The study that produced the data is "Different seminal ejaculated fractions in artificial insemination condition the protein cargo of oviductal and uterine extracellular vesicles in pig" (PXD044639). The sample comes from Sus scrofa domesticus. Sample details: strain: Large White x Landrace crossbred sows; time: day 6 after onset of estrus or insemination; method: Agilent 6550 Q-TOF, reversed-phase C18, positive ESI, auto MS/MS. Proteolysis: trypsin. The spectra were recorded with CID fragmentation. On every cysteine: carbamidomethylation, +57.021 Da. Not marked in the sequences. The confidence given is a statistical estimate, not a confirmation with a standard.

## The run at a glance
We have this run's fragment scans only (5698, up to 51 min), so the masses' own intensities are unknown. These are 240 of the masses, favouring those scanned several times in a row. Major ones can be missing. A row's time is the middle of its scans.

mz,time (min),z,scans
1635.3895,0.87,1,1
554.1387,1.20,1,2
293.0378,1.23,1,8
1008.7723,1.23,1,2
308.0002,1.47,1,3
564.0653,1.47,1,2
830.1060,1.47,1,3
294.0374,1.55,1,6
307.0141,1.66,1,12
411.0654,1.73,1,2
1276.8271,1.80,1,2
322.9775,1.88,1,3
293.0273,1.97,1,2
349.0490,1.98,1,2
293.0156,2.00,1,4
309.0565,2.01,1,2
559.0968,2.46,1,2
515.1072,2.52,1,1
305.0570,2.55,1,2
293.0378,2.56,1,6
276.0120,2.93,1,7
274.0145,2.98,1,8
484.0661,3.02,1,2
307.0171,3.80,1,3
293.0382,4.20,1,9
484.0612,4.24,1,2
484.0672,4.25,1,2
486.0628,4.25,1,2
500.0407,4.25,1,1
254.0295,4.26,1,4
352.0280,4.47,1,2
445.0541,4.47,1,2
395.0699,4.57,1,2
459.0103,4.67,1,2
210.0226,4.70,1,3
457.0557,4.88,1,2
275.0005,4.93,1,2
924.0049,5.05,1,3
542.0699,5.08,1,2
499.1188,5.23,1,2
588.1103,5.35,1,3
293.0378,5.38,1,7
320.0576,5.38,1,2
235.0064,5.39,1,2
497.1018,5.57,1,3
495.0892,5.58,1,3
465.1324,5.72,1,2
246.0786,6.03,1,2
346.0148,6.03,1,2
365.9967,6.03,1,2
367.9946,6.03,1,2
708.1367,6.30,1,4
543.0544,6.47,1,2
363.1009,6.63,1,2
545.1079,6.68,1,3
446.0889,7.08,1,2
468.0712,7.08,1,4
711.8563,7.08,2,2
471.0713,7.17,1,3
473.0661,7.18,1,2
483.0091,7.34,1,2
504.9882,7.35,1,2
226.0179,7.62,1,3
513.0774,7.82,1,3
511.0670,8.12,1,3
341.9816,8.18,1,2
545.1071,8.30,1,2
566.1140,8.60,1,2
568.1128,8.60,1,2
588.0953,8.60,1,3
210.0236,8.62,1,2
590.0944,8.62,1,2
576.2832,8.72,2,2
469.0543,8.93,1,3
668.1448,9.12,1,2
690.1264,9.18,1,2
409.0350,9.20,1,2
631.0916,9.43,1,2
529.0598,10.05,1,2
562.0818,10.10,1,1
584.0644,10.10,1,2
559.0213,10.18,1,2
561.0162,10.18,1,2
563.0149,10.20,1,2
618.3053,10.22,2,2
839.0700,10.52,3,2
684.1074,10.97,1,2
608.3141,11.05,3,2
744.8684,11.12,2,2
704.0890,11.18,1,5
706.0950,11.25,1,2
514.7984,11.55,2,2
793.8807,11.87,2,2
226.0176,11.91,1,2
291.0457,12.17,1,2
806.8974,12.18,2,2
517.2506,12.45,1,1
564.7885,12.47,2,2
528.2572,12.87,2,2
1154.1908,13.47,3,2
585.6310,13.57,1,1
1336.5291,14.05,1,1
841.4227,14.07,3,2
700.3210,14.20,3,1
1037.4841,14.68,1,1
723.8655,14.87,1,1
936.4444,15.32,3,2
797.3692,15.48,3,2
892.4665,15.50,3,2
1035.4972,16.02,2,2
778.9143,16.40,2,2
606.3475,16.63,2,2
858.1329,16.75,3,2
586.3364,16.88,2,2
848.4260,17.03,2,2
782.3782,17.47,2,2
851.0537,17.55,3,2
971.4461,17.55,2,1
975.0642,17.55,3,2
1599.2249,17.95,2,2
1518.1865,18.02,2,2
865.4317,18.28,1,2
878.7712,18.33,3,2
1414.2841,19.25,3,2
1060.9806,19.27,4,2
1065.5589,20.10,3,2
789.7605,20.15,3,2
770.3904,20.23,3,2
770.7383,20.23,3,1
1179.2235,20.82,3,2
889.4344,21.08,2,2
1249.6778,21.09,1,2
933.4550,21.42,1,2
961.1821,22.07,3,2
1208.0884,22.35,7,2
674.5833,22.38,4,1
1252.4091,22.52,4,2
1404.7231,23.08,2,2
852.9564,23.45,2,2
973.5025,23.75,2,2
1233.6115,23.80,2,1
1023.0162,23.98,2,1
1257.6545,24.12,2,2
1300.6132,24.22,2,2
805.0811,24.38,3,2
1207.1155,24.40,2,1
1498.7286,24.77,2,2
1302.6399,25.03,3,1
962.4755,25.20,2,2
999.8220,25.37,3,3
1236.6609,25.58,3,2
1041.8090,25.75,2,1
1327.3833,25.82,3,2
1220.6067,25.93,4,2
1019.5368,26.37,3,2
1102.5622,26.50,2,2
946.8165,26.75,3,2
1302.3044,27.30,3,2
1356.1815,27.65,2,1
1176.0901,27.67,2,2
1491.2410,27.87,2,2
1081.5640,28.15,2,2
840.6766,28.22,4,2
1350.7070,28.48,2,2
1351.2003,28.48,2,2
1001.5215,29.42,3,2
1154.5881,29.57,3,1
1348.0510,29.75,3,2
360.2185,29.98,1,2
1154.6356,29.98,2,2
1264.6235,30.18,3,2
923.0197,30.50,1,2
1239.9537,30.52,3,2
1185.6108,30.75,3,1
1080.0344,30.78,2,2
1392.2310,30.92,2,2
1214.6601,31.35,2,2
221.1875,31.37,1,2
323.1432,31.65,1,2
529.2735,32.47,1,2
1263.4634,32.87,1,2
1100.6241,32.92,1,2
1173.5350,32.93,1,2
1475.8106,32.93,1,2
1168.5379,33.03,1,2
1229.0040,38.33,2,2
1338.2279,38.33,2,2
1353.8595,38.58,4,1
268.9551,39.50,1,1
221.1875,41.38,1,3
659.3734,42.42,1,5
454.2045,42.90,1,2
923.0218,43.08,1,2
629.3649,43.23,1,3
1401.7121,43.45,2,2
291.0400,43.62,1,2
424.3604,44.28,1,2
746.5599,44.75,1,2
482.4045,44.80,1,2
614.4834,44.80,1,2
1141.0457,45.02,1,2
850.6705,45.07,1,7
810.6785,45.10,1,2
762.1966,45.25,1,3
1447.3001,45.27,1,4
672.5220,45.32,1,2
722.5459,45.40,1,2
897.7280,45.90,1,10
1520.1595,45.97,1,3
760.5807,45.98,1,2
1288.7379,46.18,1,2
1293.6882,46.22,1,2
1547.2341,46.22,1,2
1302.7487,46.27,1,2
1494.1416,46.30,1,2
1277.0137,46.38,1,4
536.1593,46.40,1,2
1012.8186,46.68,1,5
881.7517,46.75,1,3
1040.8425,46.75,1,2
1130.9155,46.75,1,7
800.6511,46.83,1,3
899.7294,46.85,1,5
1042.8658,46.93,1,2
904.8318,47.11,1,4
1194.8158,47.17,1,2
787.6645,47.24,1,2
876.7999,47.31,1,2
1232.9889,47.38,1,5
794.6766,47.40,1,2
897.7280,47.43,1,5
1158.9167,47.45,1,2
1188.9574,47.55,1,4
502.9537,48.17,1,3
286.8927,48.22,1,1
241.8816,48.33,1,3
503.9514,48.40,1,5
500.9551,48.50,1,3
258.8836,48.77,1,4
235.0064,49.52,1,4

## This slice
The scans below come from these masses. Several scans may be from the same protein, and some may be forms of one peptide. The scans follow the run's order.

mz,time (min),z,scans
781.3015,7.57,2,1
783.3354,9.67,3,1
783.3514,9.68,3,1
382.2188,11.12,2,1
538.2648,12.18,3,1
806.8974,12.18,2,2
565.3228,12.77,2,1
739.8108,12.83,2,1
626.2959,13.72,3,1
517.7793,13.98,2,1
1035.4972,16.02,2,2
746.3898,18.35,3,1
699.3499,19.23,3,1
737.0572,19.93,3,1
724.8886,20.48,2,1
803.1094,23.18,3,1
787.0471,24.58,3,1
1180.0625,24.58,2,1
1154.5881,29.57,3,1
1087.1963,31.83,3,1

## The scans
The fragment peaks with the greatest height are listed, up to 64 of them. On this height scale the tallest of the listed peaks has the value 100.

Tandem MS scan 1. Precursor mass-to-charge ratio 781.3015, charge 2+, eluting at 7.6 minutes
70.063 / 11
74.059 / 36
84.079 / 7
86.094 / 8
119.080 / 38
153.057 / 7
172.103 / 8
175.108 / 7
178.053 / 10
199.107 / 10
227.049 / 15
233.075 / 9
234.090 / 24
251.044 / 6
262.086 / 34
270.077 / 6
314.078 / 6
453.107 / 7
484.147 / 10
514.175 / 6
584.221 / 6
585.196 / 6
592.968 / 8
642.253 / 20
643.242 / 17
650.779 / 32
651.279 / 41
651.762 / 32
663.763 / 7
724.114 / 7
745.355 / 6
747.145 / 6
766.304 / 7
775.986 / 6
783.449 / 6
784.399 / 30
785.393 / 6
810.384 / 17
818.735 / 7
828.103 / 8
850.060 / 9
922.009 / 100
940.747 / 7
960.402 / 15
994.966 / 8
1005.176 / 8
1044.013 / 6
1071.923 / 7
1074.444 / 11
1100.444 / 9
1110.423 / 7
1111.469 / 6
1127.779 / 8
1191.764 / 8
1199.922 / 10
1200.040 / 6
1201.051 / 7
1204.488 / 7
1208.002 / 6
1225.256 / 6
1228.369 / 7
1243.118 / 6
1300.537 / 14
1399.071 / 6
Candidate: TCPENYCYNQGR (90%)
Protein: Mucin 4, cell surface associated (A0A4X1TNC5)
Identified fragments:
y7 960.402
y8 1074.444
y10 1300.537
y10++ 650.779
b2 262.086
y10-NH3++ 642.253
b5-H2O 584.221
b5-NH3 585.196
a1 74.059
a2 234.090
y10++ iso1 651.279

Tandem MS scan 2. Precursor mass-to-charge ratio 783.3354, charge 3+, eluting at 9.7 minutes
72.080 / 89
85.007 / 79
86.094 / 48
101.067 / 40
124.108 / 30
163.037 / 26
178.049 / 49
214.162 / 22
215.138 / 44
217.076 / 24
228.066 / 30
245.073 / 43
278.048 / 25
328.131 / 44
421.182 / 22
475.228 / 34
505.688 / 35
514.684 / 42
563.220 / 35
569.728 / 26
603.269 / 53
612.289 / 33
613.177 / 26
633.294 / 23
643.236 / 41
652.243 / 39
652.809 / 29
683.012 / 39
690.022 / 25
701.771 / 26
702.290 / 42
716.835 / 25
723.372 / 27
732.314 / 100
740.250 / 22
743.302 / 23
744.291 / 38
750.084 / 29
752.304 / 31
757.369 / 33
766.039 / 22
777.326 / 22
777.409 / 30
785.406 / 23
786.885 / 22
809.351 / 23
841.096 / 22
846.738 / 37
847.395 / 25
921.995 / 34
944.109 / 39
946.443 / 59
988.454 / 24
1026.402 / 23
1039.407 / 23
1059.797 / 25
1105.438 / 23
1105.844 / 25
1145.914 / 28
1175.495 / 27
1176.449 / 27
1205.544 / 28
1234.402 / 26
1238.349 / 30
Candidate: EDEN[+0.9840]GKQDEEQVTIEEDSPR (55%); else EDENGKQDEEQ[+0.9840]VTIEEDSPR (10%); else EDENGKQ[+0.9840]DEEQVTIEEDSPR (5%); else anything else (30%)
Protein: Sodium/nucleoside cotransporter (SLC28A3, A0A8D0MQS3), if the peptide is right
Identified fragments, assuming the first:
y5 603.269
y6 732.314
y8 946.443
b2 245.073
b11++ 652.243
b12++ 701.771
b13++ 752.304
b9-H2O++ 514.684
b11-H2O++ 643.236
b13-H2O++ 743.302
parent-H2O+++ 777.326
imm. V 72.080
imm. L/I 86.094

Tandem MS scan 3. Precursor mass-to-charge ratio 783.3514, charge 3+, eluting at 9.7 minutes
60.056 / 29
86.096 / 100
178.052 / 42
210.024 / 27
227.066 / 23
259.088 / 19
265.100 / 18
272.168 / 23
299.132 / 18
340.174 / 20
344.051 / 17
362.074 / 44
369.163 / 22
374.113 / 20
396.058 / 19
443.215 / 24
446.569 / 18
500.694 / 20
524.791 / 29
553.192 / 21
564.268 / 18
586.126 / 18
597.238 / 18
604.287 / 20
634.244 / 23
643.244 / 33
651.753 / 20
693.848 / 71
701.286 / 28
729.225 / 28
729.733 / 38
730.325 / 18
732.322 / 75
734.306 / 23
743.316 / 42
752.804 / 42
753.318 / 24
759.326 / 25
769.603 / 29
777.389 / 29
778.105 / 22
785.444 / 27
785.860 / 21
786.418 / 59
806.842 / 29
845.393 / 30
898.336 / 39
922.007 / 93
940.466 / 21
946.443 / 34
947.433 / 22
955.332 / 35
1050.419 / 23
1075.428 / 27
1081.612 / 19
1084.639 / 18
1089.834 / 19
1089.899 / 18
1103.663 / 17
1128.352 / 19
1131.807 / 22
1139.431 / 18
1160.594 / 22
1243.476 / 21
Candidate: EDENGKQDEEQVTIEEDSPR isolated at M+1 (70%); else anything else (30%)
Protein: Sodium/nucleoside cotransporter (SLC28A3, A0A8D0MQS3), if the peptide is right
Identified fragments:
y2 272.168
y6 732.322
y7 845.393
y8 946.443
b3 374.113
b11++ 651.753
b12++ 701.286
b2-H2O 227.066
b8-H2O 898.336
b11-NH3++ 643.244
imm. L/I 86.096

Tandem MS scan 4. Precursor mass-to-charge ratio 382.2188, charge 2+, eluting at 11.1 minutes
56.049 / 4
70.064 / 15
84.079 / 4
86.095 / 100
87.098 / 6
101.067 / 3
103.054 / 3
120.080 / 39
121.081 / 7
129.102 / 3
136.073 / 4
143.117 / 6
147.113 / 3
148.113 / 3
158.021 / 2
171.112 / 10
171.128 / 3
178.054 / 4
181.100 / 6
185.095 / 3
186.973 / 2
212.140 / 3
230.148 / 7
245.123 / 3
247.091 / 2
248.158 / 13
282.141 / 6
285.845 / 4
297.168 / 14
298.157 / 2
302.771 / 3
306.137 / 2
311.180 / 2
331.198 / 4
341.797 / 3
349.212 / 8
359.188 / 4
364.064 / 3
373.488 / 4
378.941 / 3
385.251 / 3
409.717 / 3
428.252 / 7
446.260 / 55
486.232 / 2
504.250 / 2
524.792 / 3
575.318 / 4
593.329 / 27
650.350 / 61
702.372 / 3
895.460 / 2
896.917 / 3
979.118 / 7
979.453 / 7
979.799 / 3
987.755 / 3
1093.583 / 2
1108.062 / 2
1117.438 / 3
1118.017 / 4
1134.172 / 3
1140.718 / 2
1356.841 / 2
Candidate: LGFPTTK (99%)
Protein: Hemoglobin subunit alpha (HBA, P01965) (or a close relative)
Identified fragments:
y1 147.113
y2 248.158
y3 349.212
y4 446.260
y5 593.329
y5++ 297.168
y6 650.350
b2 171.112
y1-H2O 129.102
y2-H2O 230.148
y3-H2O 331.198
y4-H2O 428.252
y5-H2O 575.318
a2 143.117
imm. P 70.064
imm. K-NH3 84.079
imm. L/I 86.095
imm. F 120.080
imm. L/I iso1 87.098

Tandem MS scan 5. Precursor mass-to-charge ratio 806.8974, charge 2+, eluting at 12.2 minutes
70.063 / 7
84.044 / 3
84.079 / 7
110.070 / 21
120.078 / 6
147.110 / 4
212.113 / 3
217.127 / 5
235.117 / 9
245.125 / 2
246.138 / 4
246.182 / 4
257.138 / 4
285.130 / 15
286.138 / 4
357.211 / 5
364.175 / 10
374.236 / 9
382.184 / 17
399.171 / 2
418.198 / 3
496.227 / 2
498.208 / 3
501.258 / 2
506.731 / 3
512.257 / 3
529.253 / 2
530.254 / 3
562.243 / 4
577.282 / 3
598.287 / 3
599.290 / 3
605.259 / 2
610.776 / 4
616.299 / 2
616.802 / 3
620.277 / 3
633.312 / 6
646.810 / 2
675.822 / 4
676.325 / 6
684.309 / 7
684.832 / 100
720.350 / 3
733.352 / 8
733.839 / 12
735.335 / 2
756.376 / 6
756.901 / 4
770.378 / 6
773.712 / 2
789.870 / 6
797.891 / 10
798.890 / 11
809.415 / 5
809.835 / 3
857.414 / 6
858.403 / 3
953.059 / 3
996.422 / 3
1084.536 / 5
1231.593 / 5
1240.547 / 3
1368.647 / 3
Candidate: FPHFNLSHGSDQVK (99%)
Protein: Hemoglobin subunit alpha (HBA, P01965) (or a close relative)
Identified fragments:
y1 147.110
y2 246.182
y3 374.236
y6 633.312
y7 770.378
y8 857.414
y10 1084.536
y11 1231.593
y11++ 616.299
y12 1368.647
y12++ 684.832
y13++ 733.352
b2 245.125
b3 382.184
b4 529.253
b6 756.376
b11++ 620.277
b12++ 684.309
b13++ 733.839
y3-NH3 357.211
y12-H2O++ 675.822
y12-NH3++ 676.325
b3-H2O 364.175
a4 501.258
parent-H2O++ 797.891
internal PH 235.117
internal HF-CO 257.138
internal HF 285.130
internal HFN 399.171
internal PHFN 496.227
internal HFNL 512.257
imm. P 70.063
imm. Q-NH3 84.044
imm. H 110.070
imm. F 120.078
y11++ iso1 616.802

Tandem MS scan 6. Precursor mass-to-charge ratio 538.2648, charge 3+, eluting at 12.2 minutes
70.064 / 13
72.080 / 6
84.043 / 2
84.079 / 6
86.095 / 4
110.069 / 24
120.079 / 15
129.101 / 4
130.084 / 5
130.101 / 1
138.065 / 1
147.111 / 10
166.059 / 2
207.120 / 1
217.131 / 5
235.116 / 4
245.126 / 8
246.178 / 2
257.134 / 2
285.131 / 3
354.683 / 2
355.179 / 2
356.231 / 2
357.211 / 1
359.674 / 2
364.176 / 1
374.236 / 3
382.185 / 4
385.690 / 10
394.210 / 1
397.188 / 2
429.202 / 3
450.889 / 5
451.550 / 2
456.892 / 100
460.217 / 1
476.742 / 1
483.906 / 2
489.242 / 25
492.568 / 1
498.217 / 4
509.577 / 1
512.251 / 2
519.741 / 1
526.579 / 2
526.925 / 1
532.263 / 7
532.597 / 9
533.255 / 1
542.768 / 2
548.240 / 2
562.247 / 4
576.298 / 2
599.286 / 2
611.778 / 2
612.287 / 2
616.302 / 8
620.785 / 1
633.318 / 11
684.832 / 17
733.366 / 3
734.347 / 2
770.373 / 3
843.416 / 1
The same neutral mass as scan 5, at another charge and at about the same time. Recurring here: that scan's y1, y2, y3, y6, y7, y11++, y12++ and y13++.
Candidate: FPHFNLSHGSDQVK (99%)
Protein: Hemoglobin subunit alpha (HBA, P01965) (or a close relative)
Identified fragments:
y1 147.111
y2 246.178
y3 374.236
y5 576.298
y6 633.318
y7 770.373
y7++ 385.690
y8++ 429.202
y10++ 542.768
y11++ 616.302
y12++ 684.832
y12+++ 456.892
y13++ 733.366
y13+++ 489.242
b2 245.126
b3 382.185
b7 843.416
y1-H2O 129.101
y1-NH3 130.084
y3-NH3 357.211
y9-H2O++ 476.742
b3-H2O 364.176
a2 217.131
parent-H2O+++ 532.263
parent-NH3+++ 532.597
internal PH-CO 207.120
internal PH 235.116
internal HF 285.131
imm. P 70.064
imm. V 72.080
imm. Q-NH3 84.043
imm. K-NH3 84.079
imm. L/I 86.095
imm. H 110.069
imm. F 120.079

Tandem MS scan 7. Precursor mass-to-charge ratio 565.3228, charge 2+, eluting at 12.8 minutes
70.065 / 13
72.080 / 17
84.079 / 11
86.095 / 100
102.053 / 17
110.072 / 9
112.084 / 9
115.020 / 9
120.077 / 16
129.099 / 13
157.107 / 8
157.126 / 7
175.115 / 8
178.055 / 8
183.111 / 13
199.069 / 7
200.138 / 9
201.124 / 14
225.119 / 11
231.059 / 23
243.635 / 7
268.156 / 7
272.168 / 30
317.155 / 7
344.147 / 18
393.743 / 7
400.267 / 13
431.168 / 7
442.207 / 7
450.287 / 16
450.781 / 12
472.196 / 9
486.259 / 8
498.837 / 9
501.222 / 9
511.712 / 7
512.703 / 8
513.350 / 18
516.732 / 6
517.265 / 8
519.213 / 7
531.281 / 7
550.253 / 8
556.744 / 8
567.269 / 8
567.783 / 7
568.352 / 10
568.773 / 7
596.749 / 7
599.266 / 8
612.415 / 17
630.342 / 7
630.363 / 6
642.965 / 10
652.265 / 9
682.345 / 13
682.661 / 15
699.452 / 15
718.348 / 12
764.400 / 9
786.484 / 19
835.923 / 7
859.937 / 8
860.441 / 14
Candidate: DDLSSVLKPR (99%)
Protein: Mucin 4, cell surface associated (A0A4X1TNC5)
Identified fragments:
y2 272.168
y3 400.267
y4 513.350
y5 612.415
y6 699.452
y7 786.484
y7++ 393.743
y8++ 450.287
b2 231.059
b3 344.147
y1-H2O 157.107
b6-H2O 599.266
internal LS-H2O 183.111
internal LS 201.124
imm. P 70.065
imm. V 72.080
imm. L/I 86.095

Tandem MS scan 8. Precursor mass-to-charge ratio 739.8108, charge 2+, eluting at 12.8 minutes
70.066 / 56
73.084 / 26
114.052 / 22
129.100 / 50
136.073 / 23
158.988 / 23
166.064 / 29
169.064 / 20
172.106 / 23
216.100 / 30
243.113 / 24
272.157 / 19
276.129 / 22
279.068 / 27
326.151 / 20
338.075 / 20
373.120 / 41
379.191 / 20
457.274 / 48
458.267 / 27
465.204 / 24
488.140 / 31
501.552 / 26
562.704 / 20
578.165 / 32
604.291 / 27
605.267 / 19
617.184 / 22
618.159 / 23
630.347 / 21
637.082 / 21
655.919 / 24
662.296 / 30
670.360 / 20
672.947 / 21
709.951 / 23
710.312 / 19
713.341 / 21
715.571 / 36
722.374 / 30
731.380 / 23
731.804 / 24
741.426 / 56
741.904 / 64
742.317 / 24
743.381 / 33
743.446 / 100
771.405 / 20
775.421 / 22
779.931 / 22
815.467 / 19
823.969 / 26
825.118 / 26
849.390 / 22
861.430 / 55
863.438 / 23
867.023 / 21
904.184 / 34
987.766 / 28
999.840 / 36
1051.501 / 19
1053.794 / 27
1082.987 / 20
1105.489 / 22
Candidate: DPCDEPCFPNVK isolated at M+1 (45%); else anything else (55%)
Protein: Mucin 4, cell surface associated (A0A4X1TNC5), if the peptide is right
Identified fragments:
y4 457.274
y7 861.430
y9 1105.489
b3 373.120
b4 488.140
b5 617.184
y1-H2O 129.100
imm. P 70.066

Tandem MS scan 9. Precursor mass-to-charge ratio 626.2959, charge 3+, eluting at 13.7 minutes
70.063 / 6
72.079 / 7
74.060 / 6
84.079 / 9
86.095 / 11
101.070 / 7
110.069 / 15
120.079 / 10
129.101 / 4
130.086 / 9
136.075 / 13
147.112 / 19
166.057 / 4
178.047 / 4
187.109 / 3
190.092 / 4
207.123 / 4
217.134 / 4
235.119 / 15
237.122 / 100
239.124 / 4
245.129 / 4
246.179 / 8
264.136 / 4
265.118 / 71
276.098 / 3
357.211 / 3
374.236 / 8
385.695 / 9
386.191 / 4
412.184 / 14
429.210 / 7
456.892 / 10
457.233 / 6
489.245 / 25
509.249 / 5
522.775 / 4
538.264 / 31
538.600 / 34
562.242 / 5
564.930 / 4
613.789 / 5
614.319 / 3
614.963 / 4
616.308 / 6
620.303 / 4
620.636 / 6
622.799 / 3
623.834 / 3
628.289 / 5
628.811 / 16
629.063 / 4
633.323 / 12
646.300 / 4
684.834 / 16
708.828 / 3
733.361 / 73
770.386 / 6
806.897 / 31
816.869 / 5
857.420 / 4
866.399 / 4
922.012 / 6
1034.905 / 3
Relative to scan 5, the neutral mass is about 264.09 Da heavier. The peaks in common include scan 5's y2, y3, y6, y7, y8, y11++, y12++ and y13++.
Candidate: TYFPHFNLSHGSDQVK (99%)
Protein: Hemoglobin subunit alpha (HBA, P01965) (or a close relative)
Identified fragments:
y1 147.112
y1++ 74.060
y2 246.179
y3 374.236
y6 633.323
y7 770.386
y7++ 385.695
y8 857.420
y8++ 429.210
y11++ 616.308
y12++ 684.834
y13++ 733.361
y13+++ 489.245
y14++ 806.897
y14+++ 538.264
b2 265.118
b3 412.184
b4 509.249
b5 646.300
b10++ 622.799
y1-H2O 129.101
y1-NH3 130.086
y3-NH3 357.211
b5-H2O 628.289
b10-H2O++ 613.789
a2 237.122
parent-H2O+++ 620.303
parent-NH3+++ 620.636
internal PH-CO 207.123
internal FP-CO 217.134
internal PH 235.119
internal FP 245.129
imm. P 70.063
imm. V 72.079
imm. L/I 86.095
imm. Q 101.070
imm. H 110.069
imm. F 120.079
imm. Y 136.075
y14+++ iso1 538.600

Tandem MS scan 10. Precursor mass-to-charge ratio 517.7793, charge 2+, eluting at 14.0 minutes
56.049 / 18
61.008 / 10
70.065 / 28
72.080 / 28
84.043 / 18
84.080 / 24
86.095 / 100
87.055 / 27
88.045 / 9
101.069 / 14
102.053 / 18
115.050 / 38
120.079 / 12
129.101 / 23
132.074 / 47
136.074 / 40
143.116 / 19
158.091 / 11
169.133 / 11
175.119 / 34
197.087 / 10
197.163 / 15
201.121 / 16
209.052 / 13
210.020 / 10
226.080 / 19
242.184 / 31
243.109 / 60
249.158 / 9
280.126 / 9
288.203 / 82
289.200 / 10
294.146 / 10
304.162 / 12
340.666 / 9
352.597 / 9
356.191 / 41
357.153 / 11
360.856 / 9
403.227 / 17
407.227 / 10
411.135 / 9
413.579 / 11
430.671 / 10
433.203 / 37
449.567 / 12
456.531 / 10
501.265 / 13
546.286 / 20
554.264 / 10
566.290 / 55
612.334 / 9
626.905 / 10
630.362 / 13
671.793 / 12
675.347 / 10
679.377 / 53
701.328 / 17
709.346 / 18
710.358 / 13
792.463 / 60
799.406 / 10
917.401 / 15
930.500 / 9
Candidate: NQLLYDIR (99%)
Protein: Tetraspanin-1 (A0A8D1JIX7)
Identified fragments:
y1 175.119
y2 288.203
y3 403.227
y4 566.290
y5 679.377
y6 792.463
b2 243.109
b3 356.191
y1-NH3 158.091
b2-NH3 226.080
a1 87.055
imm. Q-NH3 84.043
imm. L/I 86.095
imm. Y 136.074

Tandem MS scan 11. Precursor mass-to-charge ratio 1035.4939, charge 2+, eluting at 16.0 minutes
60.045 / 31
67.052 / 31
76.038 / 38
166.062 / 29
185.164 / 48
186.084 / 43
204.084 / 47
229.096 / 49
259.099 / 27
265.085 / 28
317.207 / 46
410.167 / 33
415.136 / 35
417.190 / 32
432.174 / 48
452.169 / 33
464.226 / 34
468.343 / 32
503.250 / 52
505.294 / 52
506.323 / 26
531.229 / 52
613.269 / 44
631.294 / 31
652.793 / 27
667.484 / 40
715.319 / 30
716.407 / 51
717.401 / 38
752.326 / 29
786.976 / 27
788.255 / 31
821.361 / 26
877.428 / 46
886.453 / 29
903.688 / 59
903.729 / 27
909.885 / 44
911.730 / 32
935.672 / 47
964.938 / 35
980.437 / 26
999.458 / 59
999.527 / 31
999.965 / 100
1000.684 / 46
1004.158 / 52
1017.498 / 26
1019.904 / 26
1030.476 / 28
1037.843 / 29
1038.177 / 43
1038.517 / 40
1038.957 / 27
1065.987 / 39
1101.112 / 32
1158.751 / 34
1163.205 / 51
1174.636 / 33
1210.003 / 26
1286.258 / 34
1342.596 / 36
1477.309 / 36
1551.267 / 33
Candidate: DTTNVVSCCQSLLSSTVAK (60%); else anything else (40%)
Protein: Sodium/nucleoside cotransporter (SLC28A3, A0A8D0MQS3), if the peptide is right
Identified fragments:
y5 505.294
b4 432.174
imm. S 60.045

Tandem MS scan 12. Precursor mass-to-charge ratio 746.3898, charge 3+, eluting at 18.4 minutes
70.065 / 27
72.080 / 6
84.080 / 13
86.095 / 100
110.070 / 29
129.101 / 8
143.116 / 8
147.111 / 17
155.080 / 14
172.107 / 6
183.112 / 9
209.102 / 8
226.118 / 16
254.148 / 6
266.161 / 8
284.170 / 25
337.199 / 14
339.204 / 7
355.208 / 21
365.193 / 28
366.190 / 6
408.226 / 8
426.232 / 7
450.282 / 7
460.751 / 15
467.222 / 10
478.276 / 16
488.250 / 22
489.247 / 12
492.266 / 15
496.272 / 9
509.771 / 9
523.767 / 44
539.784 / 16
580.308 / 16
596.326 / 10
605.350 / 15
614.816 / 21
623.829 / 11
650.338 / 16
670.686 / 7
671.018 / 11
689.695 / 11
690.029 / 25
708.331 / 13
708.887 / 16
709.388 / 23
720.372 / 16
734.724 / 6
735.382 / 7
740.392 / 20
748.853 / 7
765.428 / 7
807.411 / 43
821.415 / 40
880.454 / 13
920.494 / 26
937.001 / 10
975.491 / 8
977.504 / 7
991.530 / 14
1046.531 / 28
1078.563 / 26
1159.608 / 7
Candidate: AVGHLDDLPGALSALSDLHAHK (99%)
Protein: Hemoglobin subunit alpha (HBA, P01965) (or a close relative)
Identified fragments:
y1 147.111
y2 284.170
y3 355.208
y4 492.266
y5 605.350
y6 720.372
y7 807.411
y8 920.494
y8++ 460.751
y9 991.530
y9++ 496.272
y10 1078.563
y10++ 539.784
y11++ 596.326
y14++ 708.887
y15++ 765.428
y17++ 880.454
y18++ 937.001
y19+++ 670.686
y20+++ 689.695
b4 365.193
b5 478.276
b7 708.331
b8 821.415
b10 975.491
b10++ 488.250
b11 1046.531
b11++ 523.767
b12 1159.608
b12++ 580.308
b13++ 623.829
b20++ 977.504
y1-H2O 129.101
y2-H2O 266.161
y3-H2O 337.199
b13-H2O++ 614.816
b14-H2O++ 650.338
a2 143.116
a5 450.282
parent-H2O+++ 740.392
internal PG 155.080
internal HA 209.102
internal PGA 226.118
internal LPGA 339.204
internal PGALS 426.232
imm. P 70.065
imm. V 72.080
imm. K-NH3 84.080
imm. L/I 86.095
imm. H 110.070
y19+++ iso1 671.018
y20+++ iso1 690.029
y14++ iso1 709.388

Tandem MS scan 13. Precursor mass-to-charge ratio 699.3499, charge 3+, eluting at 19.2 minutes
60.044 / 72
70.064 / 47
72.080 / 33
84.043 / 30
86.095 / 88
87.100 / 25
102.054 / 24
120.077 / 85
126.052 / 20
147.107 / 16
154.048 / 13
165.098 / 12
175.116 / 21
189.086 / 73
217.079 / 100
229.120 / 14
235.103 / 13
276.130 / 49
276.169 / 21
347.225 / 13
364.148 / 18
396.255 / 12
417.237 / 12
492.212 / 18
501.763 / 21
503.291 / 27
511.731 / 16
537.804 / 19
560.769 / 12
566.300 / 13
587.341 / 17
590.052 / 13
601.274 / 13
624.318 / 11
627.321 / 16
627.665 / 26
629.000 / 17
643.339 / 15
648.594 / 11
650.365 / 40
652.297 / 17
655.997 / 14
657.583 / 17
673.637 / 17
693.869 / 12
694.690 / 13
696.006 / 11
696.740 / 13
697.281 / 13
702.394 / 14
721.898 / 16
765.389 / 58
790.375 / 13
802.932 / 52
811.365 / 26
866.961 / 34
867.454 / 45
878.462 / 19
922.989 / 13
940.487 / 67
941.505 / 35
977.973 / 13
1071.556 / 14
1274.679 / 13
Candidate: SEFQYRPGGPVIDFLNTR (99%)
Protein: Mucin 4, cell surface associated (A0A4X1TNC5)
Identified fragments:
y1 175.116
y2 276.169
y4 503.291
y5 650.365
y6 765.389
y7 878.462
y9++ 537.804
y10++ 566.300
y12++ 643.339
y14++ 802.932
y15++ 866.961
y16++ 940.487
b2 217.079
b3 364.148
b4 492.212
b6 811.365
b9++ 511.731
b11-NH3++ 601.274
a1 60.044
a2 189.086
internal FQ 276.130
imm. P 70.064
imm. V 72.080
imm. E-H2O 84.043
imm. L/I 86.095
imm. E 102.054
imm. F 120.077

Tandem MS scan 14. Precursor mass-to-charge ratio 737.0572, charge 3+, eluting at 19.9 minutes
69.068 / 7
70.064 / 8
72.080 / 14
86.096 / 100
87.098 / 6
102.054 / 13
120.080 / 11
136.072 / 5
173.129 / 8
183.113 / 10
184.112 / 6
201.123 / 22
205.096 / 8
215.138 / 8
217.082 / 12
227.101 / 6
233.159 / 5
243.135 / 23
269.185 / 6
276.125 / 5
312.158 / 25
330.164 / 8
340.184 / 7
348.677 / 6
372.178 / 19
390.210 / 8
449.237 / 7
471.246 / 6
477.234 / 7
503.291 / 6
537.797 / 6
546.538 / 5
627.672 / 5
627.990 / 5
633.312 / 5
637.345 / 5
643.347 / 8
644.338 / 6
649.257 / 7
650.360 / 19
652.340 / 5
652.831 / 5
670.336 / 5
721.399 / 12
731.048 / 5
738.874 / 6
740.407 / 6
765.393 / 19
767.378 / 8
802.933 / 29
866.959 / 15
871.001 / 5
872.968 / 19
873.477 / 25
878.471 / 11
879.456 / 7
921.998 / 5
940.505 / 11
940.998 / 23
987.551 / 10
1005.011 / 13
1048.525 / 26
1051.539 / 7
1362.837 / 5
Relative to scan 13, the neutral mass is about 113.12 Da heavier. Recurring here: that scan's y5, y6, y7, y9++, y12++, y14++, y15++ and y16++.
Candidate: ISEFQYRPGGPVIDFLNTR (99%)
Protein: Mucin 4, cell surface associated (A0A4X1TNC5)
Identified fragments:
y3 390.210
y4 503.291
y5 650.360
y6 765.393
y7 878.471
y9++ 537.797
y12++ 643.347
y13++ 721.399
y14++ 802.933
y15++ 866.959
y16++ 940.505
y17++ 1005.011
y18++ 1048.525
b2 201.123
b3 330.164
b4 477.234
b2-H2O 183.113
b3-H2O 312.158
a2 173.129
a4 449.237
parent-H2O+++ 731.048
internal SE 217.082
imm. P 70.064
imm. V 72.080
imm. L/I 86.096
imm. E 102.054
imm. F 120.080
imm. L/I iso1 87.098

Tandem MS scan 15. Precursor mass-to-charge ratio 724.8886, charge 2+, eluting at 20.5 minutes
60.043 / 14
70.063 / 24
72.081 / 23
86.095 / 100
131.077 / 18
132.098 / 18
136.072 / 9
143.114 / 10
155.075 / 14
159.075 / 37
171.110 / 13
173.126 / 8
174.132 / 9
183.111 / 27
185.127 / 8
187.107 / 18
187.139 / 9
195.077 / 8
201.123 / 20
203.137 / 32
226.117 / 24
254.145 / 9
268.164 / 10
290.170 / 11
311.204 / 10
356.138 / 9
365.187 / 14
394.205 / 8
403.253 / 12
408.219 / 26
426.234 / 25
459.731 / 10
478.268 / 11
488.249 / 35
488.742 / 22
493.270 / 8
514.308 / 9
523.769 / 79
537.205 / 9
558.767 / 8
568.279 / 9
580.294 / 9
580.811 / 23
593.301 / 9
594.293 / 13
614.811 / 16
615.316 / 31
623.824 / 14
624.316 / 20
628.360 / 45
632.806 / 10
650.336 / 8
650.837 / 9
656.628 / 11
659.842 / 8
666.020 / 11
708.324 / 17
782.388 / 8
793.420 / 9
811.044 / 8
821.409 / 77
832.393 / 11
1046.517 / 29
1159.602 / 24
Compared with scan 12, this peptide measures about 788.38 Da lighter. Shared peaks include scan 12's b7, b8, b10++, b11, b11++, b12, b12++ and b13++. Shifted by that mass: that scan's y10 to 290.170 (y3 here).
Candidate: AVGHLDDLPGALSAL (99%)
Protein: Hemoglobin subunit alpha (HBA, P01965) (or a close relative)
Identified fragments:
y2 203.137
y3 290.170
y4 403.253
y7 628.360
b2 171.110
b4 365.187
b5 478.268
b6 593.301
b7 708.324
b8 821.409
b9++ 459.731
b10++ 488.249
b11 1046.517
b11++ 523.769
b12 1159.602
b12++ 580.294
b13++ 623.824
y2-H2O 185.127
b13-H2O++ 614.811
b14-H2O++ 650.336
a2 143.114
internal SA 159.075
internal LS-CO 173.126
internal LS-H2O 183.111
internal LS 201.123
internal PGA 226.117
internal LPG 268.164
internal PGALS 426.234
imm. S 60.043
imm. P 70.063
imm. V 72.081
imm. L/I 86.095
b14-H2O++ iso1 650.837

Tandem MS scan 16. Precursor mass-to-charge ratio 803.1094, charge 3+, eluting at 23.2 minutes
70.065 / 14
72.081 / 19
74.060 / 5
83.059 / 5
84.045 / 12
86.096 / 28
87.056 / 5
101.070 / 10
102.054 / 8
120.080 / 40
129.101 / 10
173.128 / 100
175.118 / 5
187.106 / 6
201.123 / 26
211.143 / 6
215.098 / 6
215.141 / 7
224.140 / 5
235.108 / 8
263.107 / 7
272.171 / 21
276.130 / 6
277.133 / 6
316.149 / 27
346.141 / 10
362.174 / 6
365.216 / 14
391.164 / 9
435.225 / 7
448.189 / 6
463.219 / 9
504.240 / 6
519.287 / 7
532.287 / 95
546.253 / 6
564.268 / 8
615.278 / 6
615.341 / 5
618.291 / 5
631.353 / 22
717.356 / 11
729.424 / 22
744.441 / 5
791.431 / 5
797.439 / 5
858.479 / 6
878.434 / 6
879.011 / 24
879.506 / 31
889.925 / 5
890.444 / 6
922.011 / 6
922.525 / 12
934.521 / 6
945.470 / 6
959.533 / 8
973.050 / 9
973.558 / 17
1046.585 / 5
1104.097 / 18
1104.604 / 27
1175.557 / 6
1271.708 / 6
Candidate: TVDFTSPLFKPQIGFPLGSSLR (90%)
Protein: Mucin 4, cell surface associated (A0A4X1TNC5)
Identified fragments:
y1 175.118
y5 519.287
y7 729.424
y7++ 365.216
y10 1046.585
y12 1271.708
y16++ 879.011
y17++ 922.525
y18++ 973.050
y20++ 1104.097
b2 201.123
b3 316.149
b4 463.219
b5 564.268
y6-NH3 615.341
y8-H2O 858.479
b5-H2O 546.253
a1 74.060
a2 173.128
a4 435.225
parent-NH3+++ 797.439
internal PL 211.143
imm. P 70.065
imm. V 72.081
imm. Q-NH3 84.045
imm. L/I 86.096
imm. Q 101.070
imm. F 120.080
y16++ iso1 879.506
y18++ iso1 973.558
y20++ iso1 1104.604

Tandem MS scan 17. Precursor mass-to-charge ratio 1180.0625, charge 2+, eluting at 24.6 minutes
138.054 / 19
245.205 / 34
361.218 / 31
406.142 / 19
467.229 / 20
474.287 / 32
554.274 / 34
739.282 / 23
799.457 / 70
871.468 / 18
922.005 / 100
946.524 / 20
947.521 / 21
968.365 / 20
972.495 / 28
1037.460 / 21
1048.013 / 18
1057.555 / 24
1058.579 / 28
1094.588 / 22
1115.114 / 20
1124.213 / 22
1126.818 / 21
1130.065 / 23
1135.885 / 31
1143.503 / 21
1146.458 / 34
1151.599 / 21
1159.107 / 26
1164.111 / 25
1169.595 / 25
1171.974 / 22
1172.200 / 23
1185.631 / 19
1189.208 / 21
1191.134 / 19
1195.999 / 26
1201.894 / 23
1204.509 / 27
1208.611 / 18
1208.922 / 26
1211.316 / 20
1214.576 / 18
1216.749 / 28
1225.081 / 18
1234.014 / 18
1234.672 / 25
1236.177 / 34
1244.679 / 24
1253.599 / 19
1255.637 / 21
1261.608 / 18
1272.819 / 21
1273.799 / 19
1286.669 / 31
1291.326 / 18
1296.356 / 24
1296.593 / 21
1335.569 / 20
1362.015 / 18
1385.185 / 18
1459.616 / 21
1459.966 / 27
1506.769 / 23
Candidate: EM[+15.9949]FTDVDNFGIQFPLDLDVK (90%)
Protein: Phospholipid scramblase (PLSCR1, A0A8D0UHS5)
Identified fragments:
y4 474.287
y7 799.457
y8 946.524
y11 1244.679
b6 739.282
b8 968.365
y9-NH3 1057.555
b3-H2O 406.142
y8 iso1 947.521

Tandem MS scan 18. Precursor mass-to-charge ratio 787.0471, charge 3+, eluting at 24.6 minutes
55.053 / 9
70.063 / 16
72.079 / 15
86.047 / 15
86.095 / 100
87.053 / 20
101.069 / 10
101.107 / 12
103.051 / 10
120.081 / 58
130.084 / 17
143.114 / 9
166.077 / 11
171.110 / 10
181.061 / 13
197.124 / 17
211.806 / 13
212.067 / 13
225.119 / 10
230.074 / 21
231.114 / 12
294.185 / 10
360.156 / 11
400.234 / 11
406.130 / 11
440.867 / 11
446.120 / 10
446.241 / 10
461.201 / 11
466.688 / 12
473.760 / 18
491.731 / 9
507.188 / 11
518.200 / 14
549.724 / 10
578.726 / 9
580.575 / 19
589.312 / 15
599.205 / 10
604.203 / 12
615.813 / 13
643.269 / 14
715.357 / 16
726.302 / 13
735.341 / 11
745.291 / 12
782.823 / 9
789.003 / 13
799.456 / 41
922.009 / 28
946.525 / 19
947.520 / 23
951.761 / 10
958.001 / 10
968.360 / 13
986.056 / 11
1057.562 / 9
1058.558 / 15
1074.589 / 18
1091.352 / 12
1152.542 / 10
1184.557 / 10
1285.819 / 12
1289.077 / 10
The same neutral mass as scan 17, in a different charge state and at about the same time. The peaks in common include that scan's b8, y7 and y8.
Candidate: EM[+15.9949]FTDVDNFGIQFPLDLDVK (90%)
Protein: Phospholipid scramblase (PLSCR1, A0A8D0UHS5)
Identified fragments:
y5 589.312
y7 799.456
y7++ 400.234
y8 946.525
y8++ 473.760
y9 1074.589
b8 968.360
y1-NH3 130.084
y9-NH3 1057.562
b3-CH4SO 360.156
b4-CH4SO 461.201
b4-H2O 507.188
internal FGIQ 446.241
imm. P 70.063
imm. V 72.079
imm. L/I 86.095
imm. Q 101.069
imm. K 101.107
imm. F 120.081

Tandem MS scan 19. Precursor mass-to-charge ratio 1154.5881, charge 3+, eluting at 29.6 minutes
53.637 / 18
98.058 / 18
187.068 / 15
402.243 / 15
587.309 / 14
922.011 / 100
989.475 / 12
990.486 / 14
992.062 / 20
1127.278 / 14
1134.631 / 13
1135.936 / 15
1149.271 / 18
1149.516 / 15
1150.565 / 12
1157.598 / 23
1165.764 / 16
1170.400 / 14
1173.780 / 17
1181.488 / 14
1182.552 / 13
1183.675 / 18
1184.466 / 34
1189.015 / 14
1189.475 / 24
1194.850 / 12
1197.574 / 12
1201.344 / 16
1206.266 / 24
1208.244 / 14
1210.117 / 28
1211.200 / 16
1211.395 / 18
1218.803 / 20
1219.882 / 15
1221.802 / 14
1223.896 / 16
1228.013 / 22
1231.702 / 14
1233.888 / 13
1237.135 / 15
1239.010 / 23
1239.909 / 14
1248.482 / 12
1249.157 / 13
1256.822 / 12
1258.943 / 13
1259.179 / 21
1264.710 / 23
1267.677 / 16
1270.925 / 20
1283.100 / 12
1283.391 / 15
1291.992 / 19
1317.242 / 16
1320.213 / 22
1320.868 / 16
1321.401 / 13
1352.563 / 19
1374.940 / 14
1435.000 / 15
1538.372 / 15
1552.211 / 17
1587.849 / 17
Candidate: FLVLVNDLLASGEIPDLYSDDEVENIVSNLR (60%); else anything else (40%)
Protein: AAA+ ATPase domain-containing protein (DNAH9, A0A8D1XQ40), if the peptide is right
Identified fragments:
y3 402.243
y17++ 989.475
y21++ 1182.552

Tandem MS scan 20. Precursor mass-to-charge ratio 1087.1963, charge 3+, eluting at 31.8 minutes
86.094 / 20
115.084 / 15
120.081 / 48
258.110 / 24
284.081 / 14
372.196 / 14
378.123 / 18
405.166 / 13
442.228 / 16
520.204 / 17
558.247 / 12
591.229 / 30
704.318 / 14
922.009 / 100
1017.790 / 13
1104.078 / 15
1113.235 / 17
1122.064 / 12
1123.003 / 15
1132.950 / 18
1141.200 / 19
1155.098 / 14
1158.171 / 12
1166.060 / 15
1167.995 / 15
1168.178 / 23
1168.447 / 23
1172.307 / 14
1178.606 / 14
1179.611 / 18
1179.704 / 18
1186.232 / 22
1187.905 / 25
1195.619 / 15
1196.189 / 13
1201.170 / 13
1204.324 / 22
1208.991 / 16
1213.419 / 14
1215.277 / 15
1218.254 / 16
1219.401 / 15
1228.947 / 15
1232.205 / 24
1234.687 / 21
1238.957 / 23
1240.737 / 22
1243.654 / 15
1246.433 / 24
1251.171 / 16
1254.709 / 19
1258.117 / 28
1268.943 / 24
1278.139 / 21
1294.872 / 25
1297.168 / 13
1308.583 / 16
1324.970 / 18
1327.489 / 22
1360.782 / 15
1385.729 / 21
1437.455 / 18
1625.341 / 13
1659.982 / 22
Candidate: AAFDDAIAELDTLSEESYKDSTLIMQ[+0.9840]LLR (30%); else AAFDDAIAELDTLSEESYKDSTLIMQLLR isolated at M+1 (20%); else anything else (50%)
Protein: 14-3-3 protein epsilon (CRK, A0A8D0U348), if the peptide is right
Identified fragments, assuming the first:
y19++ 1122.064
y20++ 1178.606
b5 520.204
b6 591.229
b7 704.318
imm. L/I 86.094
imm. F 120.081

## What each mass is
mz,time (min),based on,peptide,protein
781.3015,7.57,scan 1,TCPENYCYNQGR,"Mucin 4, cell surface associated (A0A4X1TNC5)"
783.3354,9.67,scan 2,EDEN[+0.9840]GKQDEEQVTIEEDSPR (uncertain),"SLC28A3, if the peptide is right"
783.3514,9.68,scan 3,EDENGKQDEEQVTIEEDSPR isolated at M+1 (uncertain),"SLC28A3, if the peptide is right"
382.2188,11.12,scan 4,LGFPTTK,HBA (or a close relative)
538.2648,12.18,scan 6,FPHFNLSHGSDQVK,HBA (or a close relative)
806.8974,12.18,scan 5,FPHFNLSHGSDQVK,HBA (or a close relative)
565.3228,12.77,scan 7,DDLSSVLKPR,"Mucin 4, cell surface associated (A0A4X1TNC5)"
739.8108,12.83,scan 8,DPCDEPCFPNVK isolated at M+1 (only a guess),"Mucin 4, cell surface associated (A0A4X1TNC5), if the peptide is right"
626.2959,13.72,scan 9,TYFPHFNLSHGSDQVK,HBA (or a close relative)
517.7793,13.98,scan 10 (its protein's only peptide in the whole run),NQLLYDIR,Tetraspanin-1 (A0A8D1JIX7) (rests on one peptide)
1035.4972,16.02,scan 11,DTTNVVSCCQSLLSSTVAK (uncertain),"SLC28A3, if the peptide is right"
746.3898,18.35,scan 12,AVGHLDDLPGALSALSDLHAHK,HBA (or a close relative)
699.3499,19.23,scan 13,SEFQYRPGGPVIDFLNTR,"Mucin 4, cell surface associated (A0A4X1TNC5)"
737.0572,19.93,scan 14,ISEFQYRPGGPVIDFLNTR,"Mucin 4, cell surface associated (A0A4X1TNC5)"
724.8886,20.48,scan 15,AVGHLDDLPGALSAL,HBA (or a close relative)
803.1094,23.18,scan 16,TVDFTSPLFKPQIGFPLGSSLR,"Mucin 4, cell surface associated (A0A4X1TNC5)"
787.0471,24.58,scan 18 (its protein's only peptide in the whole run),EM[+15.9949]FTDVDNFGIQFPLDLDVK,PLSCR1 (rests on one peptide)
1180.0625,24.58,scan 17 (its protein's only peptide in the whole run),EM[+15.9949]FTDVDNFGIQFPLDLDVK,PLSCR1 (rests on one peptide)
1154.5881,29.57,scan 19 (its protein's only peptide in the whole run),FLVLVNDLLASGEIPDLYSDDEVENIVSNLR (uncertain),"DNAH9, if the peptide is right (rests on one peptide)"
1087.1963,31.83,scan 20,AAFDDAIAELDTLSEESYKDSTLIMQ[+0.9840]LLR (only a guess),"CRK, if the peptide is right"

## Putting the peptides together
- Scans 1, 7, 13, 14 and 16: 5 peptides of Mucin 4, cell surface associated (A0A4X1TNC5). These scans cover residues 98-119, 784-793, 884-895 and 998-1016 of its 1180 residues. Scan 8 may belong here too.
- Scans 4, 5, 6, 9, 12 and 15: 5 peptides of Hemoglobin subunit alpha (HBA, P01965). These scans cover residues 34-56 and 69-90 of its 141 residues.